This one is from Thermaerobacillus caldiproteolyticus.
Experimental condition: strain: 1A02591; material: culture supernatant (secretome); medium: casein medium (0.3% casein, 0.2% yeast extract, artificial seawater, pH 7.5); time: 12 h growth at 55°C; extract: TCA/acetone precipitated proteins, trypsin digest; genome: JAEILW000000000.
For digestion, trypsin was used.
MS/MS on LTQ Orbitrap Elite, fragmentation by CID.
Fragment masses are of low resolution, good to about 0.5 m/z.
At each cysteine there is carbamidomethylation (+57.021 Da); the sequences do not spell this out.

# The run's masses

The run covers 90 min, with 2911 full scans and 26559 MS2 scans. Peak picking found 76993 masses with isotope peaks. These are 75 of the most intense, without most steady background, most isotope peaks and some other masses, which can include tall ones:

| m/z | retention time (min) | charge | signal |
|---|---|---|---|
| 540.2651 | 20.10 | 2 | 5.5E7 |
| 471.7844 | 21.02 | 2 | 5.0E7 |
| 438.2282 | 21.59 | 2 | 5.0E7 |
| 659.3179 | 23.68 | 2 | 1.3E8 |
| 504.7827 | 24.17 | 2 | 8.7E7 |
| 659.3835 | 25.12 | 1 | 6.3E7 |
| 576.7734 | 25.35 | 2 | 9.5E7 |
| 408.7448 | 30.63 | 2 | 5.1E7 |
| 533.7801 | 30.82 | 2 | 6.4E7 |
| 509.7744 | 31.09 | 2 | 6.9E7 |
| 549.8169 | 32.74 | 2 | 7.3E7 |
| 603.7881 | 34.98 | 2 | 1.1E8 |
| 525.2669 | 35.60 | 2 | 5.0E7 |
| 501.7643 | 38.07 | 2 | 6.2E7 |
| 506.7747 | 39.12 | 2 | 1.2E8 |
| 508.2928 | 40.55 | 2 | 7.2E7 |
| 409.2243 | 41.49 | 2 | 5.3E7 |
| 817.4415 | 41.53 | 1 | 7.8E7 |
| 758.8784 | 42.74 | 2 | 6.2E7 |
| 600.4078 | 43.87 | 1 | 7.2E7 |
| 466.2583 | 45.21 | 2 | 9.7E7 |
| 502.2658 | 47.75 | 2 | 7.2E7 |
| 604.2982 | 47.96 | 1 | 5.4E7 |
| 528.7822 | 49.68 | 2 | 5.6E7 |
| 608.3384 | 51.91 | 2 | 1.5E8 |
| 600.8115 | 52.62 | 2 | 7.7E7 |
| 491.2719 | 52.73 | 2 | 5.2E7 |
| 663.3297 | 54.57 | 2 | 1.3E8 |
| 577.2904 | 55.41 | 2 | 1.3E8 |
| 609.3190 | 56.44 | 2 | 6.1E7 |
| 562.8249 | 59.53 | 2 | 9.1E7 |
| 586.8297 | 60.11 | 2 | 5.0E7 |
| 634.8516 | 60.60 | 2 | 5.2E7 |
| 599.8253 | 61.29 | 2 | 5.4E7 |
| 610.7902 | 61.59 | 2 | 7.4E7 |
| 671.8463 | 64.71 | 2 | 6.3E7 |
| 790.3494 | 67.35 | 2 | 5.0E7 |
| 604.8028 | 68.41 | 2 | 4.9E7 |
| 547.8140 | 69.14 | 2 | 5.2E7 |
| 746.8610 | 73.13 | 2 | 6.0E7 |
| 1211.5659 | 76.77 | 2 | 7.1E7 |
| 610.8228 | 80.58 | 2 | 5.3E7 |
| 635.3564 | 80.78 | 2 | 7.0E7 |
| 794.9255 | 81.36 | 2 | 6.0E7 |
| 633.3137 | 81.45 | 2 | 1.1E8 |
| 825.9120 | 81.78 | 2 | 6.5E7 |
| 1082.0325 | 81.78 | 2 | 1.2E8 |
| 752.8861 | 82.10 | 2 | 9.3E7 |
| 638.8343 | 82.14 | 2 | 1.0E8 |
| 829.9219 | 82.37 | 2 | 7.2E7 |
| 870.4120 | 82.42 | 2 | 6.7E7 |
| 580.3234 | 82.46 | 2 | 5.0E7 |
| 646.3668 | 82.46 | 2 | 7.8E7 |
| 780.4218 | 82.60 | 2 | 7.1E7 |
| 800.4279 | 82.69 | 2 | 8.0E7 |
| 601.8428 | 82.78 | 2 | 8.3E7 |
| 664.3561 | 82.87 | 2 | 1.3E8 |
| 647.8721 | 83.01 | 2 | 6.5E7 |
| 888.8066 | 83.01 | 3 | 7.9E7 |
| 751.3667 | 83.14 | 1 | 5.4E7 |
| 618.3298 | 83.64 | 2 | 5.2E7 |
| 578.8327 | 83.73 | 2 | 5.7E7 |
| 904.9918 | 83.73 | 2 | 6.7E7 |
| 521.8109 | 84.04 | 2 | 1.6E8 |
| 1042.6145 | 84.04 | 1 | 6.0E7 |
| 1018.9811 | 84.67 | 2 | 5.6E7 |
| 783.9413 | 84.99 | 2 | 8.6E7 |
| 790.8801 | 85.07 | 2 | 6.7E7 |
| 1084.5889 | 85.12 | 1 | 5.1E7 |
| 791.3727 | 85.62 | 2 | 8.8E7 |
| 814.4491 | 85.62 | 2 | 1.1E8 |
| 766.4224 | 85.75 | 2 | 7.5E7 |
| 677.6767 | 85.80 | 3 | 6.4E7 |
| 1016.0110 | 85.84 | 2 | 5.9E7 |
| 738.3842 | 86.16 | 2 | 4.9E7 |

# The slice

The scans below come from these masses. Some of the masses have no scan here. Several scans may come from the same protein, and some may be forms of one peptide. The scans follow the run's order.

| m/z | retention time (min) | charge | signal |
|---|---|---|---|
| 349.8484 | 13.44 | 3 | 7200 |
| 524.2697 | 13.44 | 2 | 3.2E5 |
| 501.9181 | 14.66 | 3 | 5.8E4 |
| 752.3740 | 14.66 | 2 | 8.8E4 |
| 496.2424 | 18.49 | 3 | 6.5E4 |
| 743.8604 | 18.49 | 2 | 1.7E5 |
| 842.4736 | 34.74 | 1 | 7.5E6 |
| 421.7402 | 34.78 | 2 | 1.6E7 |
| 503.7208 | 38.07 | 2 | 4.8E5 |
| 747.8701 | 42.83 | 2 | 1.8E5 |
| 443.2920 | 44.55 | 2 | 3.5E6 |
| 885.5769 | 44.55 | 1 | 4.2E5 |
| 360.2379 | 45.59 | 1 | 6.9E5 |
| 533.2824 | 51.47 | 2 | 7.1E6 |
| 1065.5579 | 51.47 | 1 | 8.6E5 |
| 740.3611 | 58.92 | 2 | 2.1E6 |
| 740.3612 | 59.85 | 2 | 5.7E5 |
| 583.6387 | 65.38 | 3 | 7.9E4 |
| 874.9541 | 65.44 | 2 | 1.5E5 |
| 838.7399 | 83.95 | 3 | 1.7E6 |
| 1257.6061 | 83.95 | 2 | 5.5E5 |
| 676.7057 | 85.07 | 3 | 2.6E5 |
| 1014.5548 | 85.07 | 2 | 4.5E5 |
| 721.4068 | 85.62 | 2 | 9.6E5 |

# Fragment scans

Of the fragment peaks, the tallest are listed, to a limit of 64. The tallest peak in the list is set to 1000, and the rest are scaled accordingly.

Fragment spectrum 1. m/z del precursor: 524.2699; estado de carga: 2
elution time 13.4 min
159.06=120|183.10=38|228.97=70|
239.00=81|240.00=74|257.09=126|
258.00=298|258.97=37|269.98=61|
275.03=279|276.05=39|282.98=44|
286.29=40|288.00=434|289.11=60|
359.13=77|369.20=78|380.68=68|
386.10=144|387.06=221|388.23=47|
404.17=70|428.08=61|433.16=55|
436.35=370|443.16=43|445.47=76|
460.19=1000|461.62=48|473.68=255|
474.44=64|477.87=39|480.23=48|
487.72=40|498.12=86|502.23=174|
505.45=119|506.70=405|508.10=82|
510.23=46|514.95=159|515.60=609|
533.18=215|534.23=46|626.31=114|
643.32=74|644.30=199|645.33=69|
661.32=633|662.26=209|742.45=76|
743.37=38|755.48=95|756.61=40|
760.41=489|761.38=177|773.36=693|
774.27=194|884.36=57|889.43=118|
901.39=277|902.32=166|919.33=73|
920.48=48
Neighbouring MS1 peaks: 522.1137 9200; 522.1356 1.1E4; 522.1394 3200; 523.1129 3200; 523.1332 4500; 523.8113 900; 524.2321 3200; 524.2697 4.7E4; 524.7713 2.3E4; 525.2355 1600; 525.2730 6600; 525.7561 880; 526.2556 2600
Best hit: TGEVKEEQK 99%
Peak identities: 159.06: b2, 257.09: y2-H2O, 269.98: b3-H2O, 275.03: y2, 288.00: b3, 359.13: a4, 369.20: b4-H2O, 380.68: y6++, 386.10: y3-H2O, 404.17: y3, 436.35: y7-H2O++, 473.68: y8++, 515.60: parent-H2O++, 533.18: y4, 534.23: y4 isotope, 626.31: b6-H2O, 643.32: y5-H2O, 644.30: b6, 645.33: b6 isotope, 661.32: y5, 662.26: y5 isotope, 742.45: y6-H2O, 760.41: y6, 761.38: y6 isotope, 773.36: b7, 774.27: b7 isotope, 884.36: b8-NH3, 889.43: y7, 901.39: b8, 902.32: b8 isotope

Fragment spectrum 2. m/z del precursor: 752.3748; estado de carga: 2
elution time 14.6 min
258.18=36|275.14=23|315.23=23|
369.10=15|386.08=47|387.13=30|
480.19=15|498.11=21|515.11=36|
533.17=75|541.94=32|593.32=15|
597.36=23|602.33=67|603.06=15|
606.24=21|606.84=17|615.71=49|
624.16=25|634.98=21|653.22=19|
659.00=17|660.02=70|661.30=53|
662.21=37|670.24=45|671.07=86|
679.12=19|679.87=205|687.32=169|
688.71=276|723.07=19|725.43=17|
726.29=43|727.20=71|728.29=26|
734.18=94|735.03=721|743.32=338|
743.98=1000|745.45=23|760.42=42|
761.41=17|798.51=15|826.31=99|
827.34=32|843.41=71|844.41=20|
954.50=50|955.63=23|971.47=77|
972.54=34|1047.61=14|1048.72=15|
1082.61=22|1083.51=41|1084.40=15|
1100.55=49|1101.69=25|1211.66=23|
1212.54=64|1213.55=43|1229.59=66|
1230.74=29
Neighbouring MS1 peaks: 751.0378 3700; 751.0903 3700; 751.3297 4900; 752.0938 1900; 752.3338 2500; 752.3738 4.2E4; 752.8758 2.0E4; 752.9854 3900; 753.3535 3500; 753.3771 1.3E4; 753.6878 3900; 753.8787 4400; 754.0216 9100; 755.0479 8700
Relative to scan 1, this peptide measures about 456.21 Da heavier. Shared peaks include scan 1's y2, y4, y5 and y6. Moved by the same mass: scan 1's b6 to 1100.55 (b10 here), b7 to 1229.59 (b11 here).
Best hit: QGDRTGEVKEEQK 99%
Peak identities: 258.18: y2-NH3, 275.14: y2, 533.17: y4, 597.36: b6-H2O, 602.33: y10++, 660.02: y11++, 661.30: y5, 688.71: y12++, 726.29: b7-H2O, 743.32: parent-H2O++, 760.42: y6, 761.41: y6 isotope, 826.31: b8-NH3, 827.34: b8-NH3 isotope, 843.41: b8, 844.41: b8 isotope, 954.50: b9-NH3, 955.63: b9-NH3 isotope, 971.47: b9, 972.54: b9 isotope, 1082.61: b10-H2O, 1083.51: b10-NH3, 1084.40: b10-NH3 isotope, 1100.55: b10, 1101.69: b10 isotope, 1211.66: b11-H2O, 1212.54: b11-NH3, 1213.55: b11-NH3 isotope, 1229.59: b11, 1230.74: b11 isotope

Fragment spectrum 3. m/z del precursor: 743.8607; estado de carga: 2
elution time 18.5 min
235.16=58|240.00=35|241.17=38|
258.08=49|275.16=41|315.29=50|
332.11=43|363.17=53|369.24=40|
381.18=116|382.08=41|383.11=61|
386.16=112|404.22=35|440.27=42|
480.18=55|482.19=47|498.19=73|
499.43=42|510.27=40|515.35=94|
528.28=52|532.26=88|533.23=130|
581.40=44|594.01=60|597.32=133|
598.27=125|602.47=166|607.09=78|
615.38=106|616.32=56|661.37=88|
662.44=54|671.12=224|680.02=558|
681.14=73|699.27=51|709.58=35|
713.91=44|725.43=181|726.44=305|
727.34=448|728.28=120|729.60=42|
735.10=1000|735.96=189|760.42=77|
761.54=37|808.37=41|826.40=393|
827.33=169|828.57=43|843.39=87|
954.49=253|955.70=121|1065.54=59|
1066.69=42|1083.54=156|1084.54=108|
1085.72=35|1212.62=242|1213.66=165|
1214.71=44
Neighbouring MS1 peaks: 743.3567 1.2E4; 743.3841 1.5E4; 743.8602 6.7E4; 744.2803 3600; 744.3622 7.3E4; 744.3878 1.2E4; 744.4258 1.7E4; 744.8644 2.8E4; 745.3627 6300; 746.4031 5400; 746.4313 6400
Compared with scan 2, this peptide measures about 17.03 Da lighter. The peaks in common include that scan's y2, y4, y5, y6 and y10++. Moved by the same mass: that scan's b8 to 826.40, b9 to 954.49, b10 to 1083.54, b11 to 1212.62.
Best hit: (pyro)-QGDRTGEVKEEQK 99%
Peak identities: 258.08: y2-NH3, 275.16: y2, 386.16: y3-H2O, 404.22: y3, 440.27: b4, 515.35: y4-H2O or y9-H2O++, 533.23: y4, 581.40: b6-NH3, 602.47: y10++, 661.37: y5, 671.12: b12++, 727.34: b7, 728.28: b7 isotope, 735.10: parent-H2O++, 760.42: y6, 761.54: y6 isotope, 808.37: b8-H2O, 826.40: b8, 827.33: b8 isotope, 954.49: b9, 1065.54: b10-H2O, 1066.69: b10-H2O isotope, 1083.54: b10, 1084.54: b10 isotope, 1212.62: b11, 1213.66: b11 isotope

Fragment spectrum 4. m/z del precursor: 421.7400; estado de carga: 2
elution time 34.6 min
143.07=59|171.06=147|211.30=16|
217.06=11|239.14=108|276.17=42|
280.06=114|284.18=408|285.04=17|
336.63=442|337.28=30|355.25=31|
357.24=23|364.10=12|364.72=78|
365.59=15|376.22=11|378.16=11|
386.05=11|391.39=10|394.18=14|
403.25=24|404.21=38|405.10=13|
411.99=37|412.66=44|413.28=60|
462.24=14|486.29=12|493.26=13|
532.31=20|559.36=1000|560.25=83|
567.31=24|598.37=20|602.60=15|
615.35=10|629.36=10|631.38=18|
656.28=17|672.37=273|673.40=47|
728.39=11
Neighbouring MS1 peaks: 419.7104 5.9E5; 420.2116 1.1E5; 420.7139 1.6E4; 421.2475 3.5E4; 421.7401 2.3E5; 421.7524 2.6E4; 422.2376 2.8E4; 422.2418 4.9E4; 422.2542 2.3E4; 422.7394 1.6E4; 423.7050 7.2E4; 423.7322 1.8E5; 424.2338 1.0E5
Best hit: AVLPADTR 99%
Peak identities: 143.07: a2, 171.06: b2, 276.17: y2, 280.06: y5++, 284.18: b3, 336.63: y6++, 412.66: parent-H2O++, 559.36: y5, 560.25: y5 isotope, 567.31: b6, 672.37: y6, 673.40: y6 isotope

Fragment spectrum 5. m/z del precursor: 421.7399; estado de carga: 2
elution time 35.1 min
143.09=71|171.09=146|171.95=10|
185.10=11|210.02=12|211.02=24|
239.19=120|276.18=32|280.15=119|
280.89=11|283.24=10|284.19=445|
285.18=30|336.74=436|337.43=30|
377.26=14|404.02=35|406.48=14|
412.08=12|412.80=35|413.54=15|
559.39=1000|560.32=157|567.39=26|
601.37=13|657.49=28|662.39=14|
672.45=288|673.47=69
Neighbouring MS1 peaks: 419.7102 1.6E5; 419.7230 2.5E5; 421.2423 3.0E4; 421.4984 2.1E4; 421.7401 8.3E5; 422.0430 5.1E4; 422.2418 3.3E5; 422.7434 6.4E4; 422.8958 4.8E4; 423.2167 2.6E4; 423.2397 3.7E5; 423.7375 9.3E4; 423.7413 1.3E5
Same precursor as scan 4. The peaks in common include scan 4's b2, b3, b6, y2, y5, y5++, y6 and y6++.
Best hit: AVLPADTR 90%
Peak identities: 143.09: a2, 171.09: b2, 276.18: y2, 280.15: y5++, 284.19: b3, 336.74: y6++, 412.80: parent-H2O++, 559.39: y5, 560.32: y5 isotope, 567.39: b6, 672.45: y6, 673.47: y6 isotope

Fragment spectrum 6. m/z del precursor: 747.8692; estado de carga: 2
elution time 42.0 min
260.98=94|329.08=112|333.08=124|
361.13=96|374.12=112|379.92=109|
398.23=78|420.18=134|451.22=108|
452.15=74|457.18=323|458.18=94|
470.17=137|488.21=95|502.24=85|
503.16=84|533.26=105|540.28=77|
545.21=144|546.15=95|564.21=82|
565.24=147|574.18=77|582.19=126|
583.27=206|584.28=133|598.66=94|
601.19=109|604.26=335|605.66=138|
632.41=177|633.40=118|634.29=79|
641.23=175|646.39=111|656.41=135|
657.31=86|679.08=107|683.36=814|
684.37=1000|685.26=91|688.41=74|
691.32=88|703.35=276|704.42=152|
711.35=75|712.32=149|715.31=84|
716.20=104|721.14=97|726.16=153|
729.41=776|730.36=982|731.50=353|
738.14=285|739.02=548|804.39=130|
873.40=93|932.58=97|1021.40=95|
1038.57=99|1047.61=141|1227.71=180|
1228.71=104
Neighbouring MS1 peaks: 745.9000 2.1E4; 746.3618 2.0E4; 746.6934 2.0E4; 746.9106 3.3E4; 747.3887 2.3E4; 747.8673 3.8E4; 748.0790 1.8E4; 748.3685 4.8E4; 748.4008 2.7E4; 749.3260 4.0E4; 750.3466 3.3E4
Best hit: INGYDQTVM(ox)PVNK 98%
Peak identities: 260.98: y2, 420.18: a4, 457.18: y4, 458.18: y4 isotope, 545.21: b5-H2O, 604.26: y5, 691.32: b6, 703.35: y6, 704.42: y6 isotope, 739.02: parent-H2O++, 804.39: y7, 873.40: b8-H2O, 932.58: y8, 1021.40: b9-NH3, 1038.57: b9, 1047.61: y9

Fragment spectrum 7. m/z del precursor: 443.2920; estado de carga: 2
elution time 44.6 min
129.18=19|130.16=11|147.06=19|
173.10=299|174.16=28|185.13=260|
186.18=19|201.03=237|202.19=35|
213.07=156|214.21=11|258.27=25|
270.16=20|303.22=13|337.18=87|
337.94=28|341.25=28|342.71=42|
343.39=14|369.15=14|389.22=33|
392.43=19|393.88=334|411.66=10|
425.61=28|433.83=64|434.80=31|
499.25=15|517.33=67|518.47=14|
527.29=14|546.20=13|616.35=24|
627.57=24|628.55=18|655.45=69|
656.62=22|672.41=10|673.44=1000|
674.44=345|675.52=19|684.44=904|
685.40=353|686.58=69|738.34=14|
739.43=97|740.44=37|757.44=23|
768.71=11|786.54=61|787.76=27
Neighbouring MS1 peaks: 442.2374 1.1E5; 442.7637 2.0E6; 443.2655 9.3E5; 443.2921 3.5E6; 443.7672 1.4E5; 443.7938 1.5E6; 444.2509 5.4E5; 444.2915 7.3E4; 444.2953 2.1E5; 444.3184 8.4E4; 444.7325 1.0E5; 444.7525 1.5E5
Best hit: VLGVKLEK 99%
Peak identities: 147.06: y1, 185.13: a2, 213.07: b2, 270.16: b3, 337.18: y6++, 341.25: a4, 389.22: y3, 393.88: y7++, 517.33: y4, 518.47: y4 isotope, 616.35: y5, 655.45: y6-H2O, 656.62: y6-H2O isotope, 673.44: y6, 674.44: y6 isotope, 739.43: b7, 740.44: b7 isotope, 786.54: y7

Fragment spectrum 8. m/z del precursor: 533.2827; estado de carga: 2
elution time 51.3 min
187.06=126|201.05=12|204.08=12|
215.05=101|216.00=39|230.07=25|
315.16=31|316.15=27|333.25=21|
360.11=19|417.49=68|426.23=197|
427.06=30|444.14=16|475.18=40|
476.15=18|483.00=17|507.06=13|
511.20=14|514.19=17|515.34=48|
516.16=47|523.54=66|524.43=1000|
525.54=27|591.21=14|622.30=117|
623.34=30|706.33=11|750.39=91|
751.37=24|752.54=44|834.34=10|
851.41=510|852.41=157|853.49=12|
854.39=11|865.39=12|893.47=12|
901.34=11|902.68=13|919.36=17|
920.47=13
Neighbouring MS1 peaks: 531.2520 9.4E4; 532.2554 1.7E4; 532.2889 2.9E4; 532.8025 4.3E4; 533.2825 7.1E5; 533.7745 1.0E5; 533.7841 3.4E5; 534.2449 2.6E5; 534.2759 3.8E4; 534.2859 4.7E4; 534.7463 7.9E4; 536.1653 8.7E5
Best hit: TLTQFDNVK 99%
Peak identities: 187.06: a2, 215.05: b2, 316.15: b3, 426.23: b4-H2O or y7++, 475.18: y4, 524.43: parent-H2O++, 622.30: y5, 623.34: y5 isotope, 706.33: b6, 750.39: y6, 751.37: y6 isotope, 851.41: y7, 852.41: y7 isotope

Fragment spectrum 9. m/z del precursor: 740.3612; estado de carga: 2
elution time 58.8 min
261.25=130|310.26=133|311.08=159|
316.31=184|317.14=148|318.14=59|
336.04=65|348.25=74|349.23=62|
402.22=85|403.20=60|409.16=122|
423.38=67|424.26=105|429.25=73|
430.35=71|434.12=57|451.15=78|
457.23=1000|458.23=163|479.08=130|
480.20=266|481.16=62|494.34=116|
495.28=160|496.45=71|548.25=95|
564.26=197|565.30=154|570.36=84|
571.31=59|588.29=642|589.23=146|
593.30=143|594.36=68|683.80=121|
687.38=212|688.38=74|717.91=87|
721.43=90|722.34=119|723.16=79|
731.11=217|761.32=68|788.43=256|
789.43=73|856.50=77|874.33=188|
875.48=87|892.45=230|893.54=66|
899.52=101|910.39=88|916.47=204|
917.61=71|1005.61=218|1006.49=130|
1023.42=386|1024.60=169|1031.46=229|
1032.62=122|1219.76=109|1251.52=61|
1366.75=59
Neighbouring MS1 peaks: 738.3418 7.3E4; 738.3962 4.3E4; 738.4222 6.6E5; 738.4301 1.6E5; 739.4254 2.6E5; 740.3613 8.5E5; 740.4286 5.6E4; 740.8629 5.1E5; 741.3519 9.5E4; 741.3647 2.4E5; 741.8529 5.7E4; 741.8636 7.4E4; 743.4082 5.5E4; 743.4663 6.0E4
Compared with scan 6, this peptide measures about 15.02 Da lighter. The peaks in common include that scan's y2 and y4. Shifted by that mass: scan 6's b9 to 1023.42.
Best hit: IN(deam)GYDQTVMPVNK 98%
Peak identities: 261.25: y2, 457.23: y4, 458.23: y4 isotope, 564.26: b5, 570.36: y5-H2O, 588.29: y5, 589.23: y5 isotope, 683.80: y12++, 687.38: y6, 688.38: y6 isotope, 788.43: y7, 789.43: y7 isotope, 874.33: b8-H2O, 875.48: b8-H2O isotope, 892.45: b8, 893.54: b8 isotope, 899.52: y8-NH3, 916.47: y8, 917.61: y8 isotope, 1023.42: b9, 1024.60: b9 isotope, 1031.46: y9, 1032.62: y9 isotope, 1251.52: y11, 1366.75: y12

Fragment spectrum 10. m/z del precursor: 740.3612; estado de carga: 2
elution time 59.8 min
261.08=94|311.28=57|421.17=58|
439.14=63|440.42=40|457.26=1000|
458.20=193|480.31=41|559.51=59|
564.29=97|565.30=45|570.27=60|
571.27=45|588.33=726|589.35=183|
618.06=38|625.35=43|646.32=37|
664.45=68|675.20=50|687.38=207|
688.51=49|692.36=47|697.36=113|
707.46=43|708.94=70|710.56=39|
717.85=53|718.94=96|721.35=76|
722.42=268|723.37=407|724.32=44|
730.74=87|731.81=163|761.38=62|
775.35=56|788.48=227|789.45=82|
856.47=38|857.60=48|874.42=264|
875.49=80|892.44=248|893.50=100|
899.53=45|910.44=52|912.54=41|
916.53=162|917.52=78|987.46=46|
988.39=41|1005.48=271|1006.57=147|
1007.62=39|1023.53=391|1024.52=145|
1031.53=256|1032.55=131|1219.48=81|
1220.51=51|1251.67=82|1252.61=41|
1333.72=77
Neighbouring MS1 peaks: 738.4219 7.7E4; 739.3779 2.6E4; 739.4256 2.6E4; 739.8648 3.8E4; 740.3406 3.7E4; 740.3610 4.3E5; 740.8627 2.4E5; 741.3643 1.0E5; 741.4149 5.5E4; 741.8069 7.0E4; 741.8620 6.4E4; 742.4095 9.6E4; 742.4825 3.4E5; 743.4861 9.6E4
Same precursor as scan 9. Recurring here: that scan's y2, y4, y5, y6, y7, y8, y9 and y11.
Best hit: IN(deam)GYDQTVMPVNK 95%
Peak identities: 261.08: y2, 421.17: a4, 457.26: y4, 458.20: y4 isotope, 564.29: b5, 565.30: b5 isotope, 570.27: y5-H2O, 588.33: y5, 589.35: y5 isotope, 675.20: b6-NH3, 687.38: y6, 688.51: y6 isotope, 692.36: b6, 775.35: b7-H2O, 788.48: y7, 789.45: y7 isotope, 874.42: b8-H2O, 892.44: b8, 893.50: b8 isotope, 899.53: y8-NH3, 916.53: y8, 917.52: y8 isotope, 1005.48: b9-H2O, 1006.57: b9-H2O isotope, 1023.53: b9, 1024.52: b9 isotope, 1031.53: y9, 1032.55: y9 isotope, 1219.48: b11, 1220.51: b11 isotope, 1251.67: y11, 1252.61: y11 isotope, 1333.72: b12

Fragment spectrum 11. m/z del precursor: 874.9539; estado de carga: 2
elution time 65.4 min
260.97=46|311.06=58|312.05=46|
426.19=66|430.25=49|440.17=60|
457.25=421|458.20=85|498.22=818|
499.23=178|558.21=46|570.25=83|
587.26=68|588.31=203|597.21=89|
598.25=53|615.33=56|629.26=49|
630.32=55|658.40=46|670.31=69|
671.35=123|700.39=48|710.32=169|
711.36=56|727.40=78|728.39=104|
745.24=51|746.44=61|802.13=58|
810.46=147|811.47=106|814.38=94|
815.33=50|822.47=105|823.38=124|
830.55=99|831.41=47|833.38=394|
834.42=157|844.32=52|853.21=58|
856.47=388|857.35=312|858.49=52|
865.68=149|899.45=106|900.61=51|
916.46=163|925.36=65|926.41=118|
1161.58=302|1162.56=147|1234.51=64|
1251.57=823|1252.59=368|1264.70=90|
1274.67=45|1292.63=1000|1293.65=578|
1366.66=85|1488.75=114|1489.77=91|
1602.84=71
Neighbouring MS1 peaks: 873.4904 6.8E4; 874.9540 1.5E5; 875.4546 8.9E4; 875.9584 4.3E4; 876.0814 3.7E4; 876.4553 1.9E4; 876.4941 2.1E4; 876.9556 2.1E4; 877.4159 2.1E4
Relative to scan 9, the neutral mass is about 269.19 Da heavier. The peaks in common include scan 9's y4, y5, y8, y11 and y12. Shifted by that mass: scan 9's b5 to 833.38 (b7 here), b8 to 1161.58 (b10 here), b9 to 1292.63 (b11 here).
Best hit: IRIN(deam)GYDQTVMPVNK 98%
Peak identities: 440.17: y4-NH3, 457.25: y4, 458.20: y4 isotope, 498.22: b4, 499.23: b4 isotope, 570.25: y5-H2O, 588.31: y5, 670.31: y6-NH3, 700.39: b6-H2O, 833.38: b7, 834.42: b7 isotope, 865.68: parent-H2O++, 899.45: y8-NH3, 900.61: y8-NH3 isotope, 916.46: y8, 1161.58: b10, 1162.56: b10 isotope, 1234.51: y11-NH3, 1251.57: y11, 1252.59: y11 isotope, 1264.70: a11, 1274.67: b11-H2O, 1292.63: b11, 1293.65: b11 isotope, 1366.66: y12, 1488.75: b13, 1489.77: b13 isotope, 1602.84: b14

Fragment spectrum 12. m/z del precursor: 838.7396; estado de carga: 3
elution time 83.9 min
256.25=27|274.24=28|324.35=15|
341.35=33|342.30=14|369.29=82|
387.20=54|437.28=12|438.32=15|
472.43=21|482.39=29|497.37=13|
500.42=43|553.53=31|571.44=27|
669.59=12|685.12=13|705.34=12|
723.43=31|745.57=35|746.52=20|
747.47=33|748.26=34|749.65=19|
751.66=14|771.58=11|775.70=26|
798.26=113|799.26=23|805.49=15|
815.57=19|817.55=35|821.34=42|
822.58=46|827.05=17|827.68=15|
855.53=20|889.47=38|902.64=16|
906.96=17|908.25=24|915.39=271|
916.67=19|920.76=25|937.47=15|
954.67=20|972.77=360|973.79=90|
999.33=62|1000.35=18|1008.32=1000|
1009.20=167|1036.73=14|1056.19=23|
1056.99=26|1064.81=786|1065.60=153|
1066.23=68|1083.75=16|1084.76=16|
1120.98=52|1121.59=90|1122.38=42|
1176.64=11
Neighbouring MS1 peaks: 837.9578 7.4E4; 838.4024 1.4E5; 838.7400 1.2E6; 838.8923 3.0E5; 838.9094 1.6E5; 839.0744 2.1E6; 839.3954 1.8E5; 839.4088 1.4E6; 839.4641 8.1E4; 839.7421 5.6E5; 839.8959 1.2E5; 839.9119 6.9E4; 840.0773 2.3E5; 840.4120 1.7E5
Best hit: DGTIIADFSPEFANYKPEDEKK 99%
Peak identities: 256.25: b3-H2O, 274.24: b3, 369.29: b4-H2O, 472.43: a5, 482.39: b5-H2O, 500.42: b5, 553.53: b6-H2O, 571.44: b6, 745.57: y6, 746.52: y6 isotope, 798.26: y13++, 915.39: y15++, 972.77: y16++, 1008.32: y17++, 1064.81: y18++

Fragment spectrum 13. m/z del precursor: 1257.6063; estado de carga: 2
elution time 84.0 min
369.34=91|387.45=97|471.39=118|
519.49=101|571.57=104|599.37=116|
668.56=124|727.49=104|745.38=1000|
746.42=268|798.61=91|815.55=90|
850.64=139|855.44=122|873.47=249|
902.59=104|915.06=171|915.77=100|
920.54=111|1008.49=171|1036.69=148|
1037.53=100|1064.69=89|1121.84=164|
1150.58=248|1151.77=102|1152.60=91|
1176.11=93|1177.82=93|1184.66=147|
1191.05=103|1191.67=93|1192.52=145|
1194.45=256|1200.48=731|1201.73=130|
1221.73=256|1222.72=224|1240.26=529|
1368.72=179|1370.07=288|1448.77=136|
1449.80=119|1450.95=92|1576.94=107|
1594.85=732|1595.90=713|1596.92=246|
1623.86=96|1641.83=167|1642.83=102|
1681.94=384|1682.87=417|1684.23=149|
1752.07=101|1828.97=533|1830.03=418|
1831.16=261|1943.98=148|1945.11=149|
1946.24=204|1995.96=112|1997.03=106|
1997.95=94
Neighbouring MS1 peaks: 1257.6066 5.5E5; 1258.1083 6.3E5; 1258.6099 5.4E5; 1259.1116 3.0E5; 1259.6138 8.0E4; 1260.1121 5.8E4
The same neutral mass as scan 12, in a different charge state and at about the same time. Recurring here: that scan's b6, y6, y15++ and y18++.
Best hit: DGTIIADFSPEFANYKPEDEKK 99%
Peak identities: 369.34: b4-H2O, 387.45: b4 or y3-NH3, 519.49: y4, 571.57: b6, 668.56: b7-H2O, 727.49: y6-H2O, 745.38: y6, 746.42: y6 isotope, 815.55: b8-H2O, 855.44: y7-H2O, 873.47: y7, 902.59: b9-H2O, 915.06: y15++, 920.54: b9, 1036.69: y8, 1037.53: y8 isotope, 1064.69: y18++, 1150.58: y9, 1151.77: y9 isotope, 1184.66: b21++, 1200.48: y21++, 1221.73: y10, 1222.72: y10 isotope, 1368.72: y11, 1594.85: y13, 1595.90: y13 isotope, 1623.86: b15-H2O, 1641.83: b15, 1642.83: b15 isotope, 1681.94: y14, 1682.87: y14 isotope, 1828.97: y15, 1830.03: y15 isotope, 1943.98: y16, 1945.11: y16 isotope, 1995.96: b18, 1997.03: b18 isotope

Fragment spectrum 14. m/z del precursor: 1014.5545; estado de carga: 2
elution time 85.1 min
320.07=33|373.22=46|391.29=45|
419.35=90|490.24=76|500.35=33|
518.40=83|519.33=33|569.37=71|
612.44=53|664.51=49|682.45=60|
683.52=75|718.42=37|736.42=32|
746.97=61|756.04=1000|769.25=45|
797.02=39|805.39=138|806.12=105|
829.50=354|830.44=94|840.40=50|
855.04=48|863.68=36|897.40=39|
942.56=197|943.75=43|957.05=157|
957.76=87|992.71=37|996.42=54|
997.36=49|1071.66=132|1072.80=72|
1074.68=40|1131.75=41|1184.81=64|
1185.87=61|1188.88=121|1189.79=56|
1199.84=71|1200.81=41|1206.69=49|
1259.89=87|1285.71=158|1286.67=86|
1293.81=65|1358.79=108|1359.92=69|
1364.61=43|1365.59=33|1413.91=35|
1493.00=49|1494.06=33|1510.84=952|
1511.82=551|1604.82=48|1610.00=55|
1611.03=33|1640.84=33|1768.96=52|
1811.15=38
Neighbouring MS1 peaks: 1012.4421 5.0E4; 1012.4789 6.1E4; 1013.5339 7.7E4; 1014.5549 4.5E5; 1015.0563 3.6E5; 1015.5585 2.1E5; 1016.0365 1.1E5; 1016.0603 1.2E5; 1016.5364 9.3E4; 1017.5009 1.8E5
Best hit: N(deam)GFVVPQTLELPKTDAVAK 99%
Peak identities: 320.07: b3, 391.29: a4, 419.35: b4, 490.24: a5, 500.35: b5-H2O, 518.40: b5, 519.33: b5 isotope, 756.04: y14++, 805.39: y15++, 829.50: y8, 830.44: y8 isotope, 855.04: y16++, 942.56: y9, 943.75: y9 isotope, 957.05: y18++, 1071.66: y10, 1072.80: y10 isotope, 1184.81: y11, 1199.84: b11, 1200.81: b11 isotope, 1285.71: y12, 1286.67: y12 isotope, 1413.91: y13, 1493.00: y14-H2O, 1494.06: y14-H2O isotope, 1510.84: y14, 1511.82: y14 isotope, 1610.00: y15, 1611.03: y15 isotope, 1640.84: b15, 1811.15: b17

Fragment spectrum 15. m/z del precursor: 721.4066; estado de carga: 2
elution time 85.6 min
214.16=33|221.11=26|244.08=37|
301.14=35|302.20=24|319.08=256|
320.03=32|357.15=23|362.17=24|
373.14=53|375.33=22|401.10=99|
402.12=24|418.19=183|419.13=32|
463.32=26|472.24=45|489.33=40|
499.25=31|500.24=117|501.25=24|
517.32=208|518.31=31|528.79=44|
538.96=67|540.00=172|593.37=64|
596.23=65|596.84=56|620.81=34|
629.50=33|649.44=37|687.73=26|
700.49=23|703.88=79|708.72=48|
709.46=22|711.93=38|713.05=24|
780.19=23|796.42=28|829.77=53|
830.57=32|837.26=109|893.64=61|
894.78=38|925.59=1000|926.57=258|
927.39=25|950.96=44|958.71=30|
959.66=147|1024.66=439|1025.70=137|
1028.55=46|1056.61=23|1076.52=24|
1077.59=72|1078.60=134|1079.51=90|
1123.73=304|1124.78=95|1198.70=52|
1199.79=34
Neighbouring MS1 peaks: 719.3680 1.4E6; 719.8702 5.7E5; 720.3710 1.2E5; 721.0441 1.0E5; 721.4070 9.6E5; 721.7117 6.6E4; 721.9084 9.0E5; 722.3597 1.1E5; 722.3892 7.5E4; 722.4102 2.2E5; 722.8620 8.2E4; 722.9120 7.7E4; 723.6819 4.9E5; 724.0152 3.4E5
Best hit: NGFVVPQTLELPK 95%
Peak identities: 244.08: y2, 301.14: b3-H2O, 319.08: b3, 357.15: y3, 401.10: b4-NH3, 402.12: b4-NH3 isotope, 418.19: b4, 419.13: b4 isotope, 463.32: y8++, 489.33: a5, 499.25: b5-H2O, 500.24: b5-NH3, 501.25: b5-NH3 isotope, 517.32: b5, 518.31: b5 isotope, 700.49: y6, 925.59: y8, 926.57: y8 isotope, 1024.66: y9, 1025.70: y9 isotope, 1123.73: y10, 1124.78: y10 isotope, 1198.70: b11, 1199.79: b11 isotope

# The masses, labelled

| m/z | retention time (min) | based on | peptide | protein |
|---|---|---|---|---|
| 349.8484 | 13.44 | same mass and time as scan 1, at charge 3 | TGEVKEEQK | Germination protein M (A0A7V9Z4C2) |
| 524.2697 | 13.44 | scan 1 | TGEVKEEQK | Germination protein M (A0A7V9Z4C2) |
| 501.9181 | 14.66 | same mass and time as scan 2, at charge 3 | QGDRTGEVKEEQK | Germination protein M (A0A7V9Z4C2) |
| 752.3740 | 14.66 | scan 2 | QGDRTGEVKEEQK | Germination protein M (A0A7V9Z4C2) |
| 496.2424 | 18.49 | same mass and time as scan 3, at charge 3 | (pyro)-QGDRTGEVKEEQK | Germination protein M (A0A7V9Z4C2) |
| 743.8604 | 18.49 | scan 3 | (pyro)-QGDRTGEVKEEQK | Germination protein M (A0A7V9Z4C2) |
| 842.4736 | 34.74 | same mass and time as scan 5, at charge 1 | AVLPADTR | Germination protein M (A0A7V9Z4C2) |
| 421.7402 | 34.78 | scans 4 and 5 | AVLPADTR | Germination protein M (A0A7V9Z4C2) |
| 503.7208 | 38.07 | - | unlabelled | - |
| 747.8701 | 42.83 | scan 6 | INGYDQTVM(ox)PVNK | Germination protein M (A0A7V9Z4C2) |
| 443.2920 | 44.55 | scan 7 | VLGVKLEK | Germination protein M (A0A7V9Z4C2) |
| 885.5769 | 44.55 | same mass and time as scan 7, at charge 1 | VLGVKLEK | Germination protein M (A0A7V9Z4C2) |
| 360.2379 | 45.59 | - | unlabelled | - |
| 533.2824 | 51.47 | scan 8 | TLTQFDNVK | Germination protein M (A0A7V9Z4C2) |
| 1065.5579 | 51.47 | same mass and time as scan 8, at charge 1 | TLTQFDNVK | Germination protein M (A0A7V9Z4C2) |
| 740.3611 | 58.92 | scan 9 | IN(deam)GYDQTVMPVNK | Germination protein M (A0A7V9Z4C2) |
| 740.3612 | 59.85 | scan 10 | IN(deam)GYDQTVMPVNK | Germination protein M (A0A7V9Z4C2) |
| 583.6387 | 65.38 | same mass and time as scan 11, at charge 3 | IRIN(deam)GYDQTVMPVNK | Germination protein M (A0A7V9Z4C2) |
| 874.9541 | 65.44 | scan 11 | IRIN(deam)GYDQTVMPVNK | Germination protein M (A0A7V9Z4C2) |
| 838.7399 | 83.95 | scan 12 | DGTIIADFSPEFANYKPEDEKK | Germination protein M (A0A7V9Z4C2) |
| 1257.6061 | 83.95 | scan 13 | DGTIIADFSPEFANYKPEDEKK | Germination protein M (A0A7V9Z4C2) |
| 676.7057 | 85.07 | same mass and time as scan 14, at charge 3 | N(deam)GFVVPQTLELPKTDAVAK | Germination protein M (A0A7V9Z4C2) |
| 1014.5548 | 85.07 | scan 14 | N(deam)GFVVPQTLELPKTDAVAK | Germination protein M (A0A7V9Z4C2) |
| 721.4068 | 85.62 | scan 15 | NGFVVPQTLELPK | Germination protein M (A0A7V9Z4C2) |

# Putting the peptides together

- Scans 1, 2, 3, 4, 5, 6, 7, 8, 9, 10, 11, 12, 13, 14 and 15: 10 peptides of Germination protein M (HNR31_000457, A0A7V9Z4C2, Thermaerobacillus caldiproteolyticus). These scans cover residues 57-69, 84-102, 124-161, 169-177 and 181-195 of its 362 residues.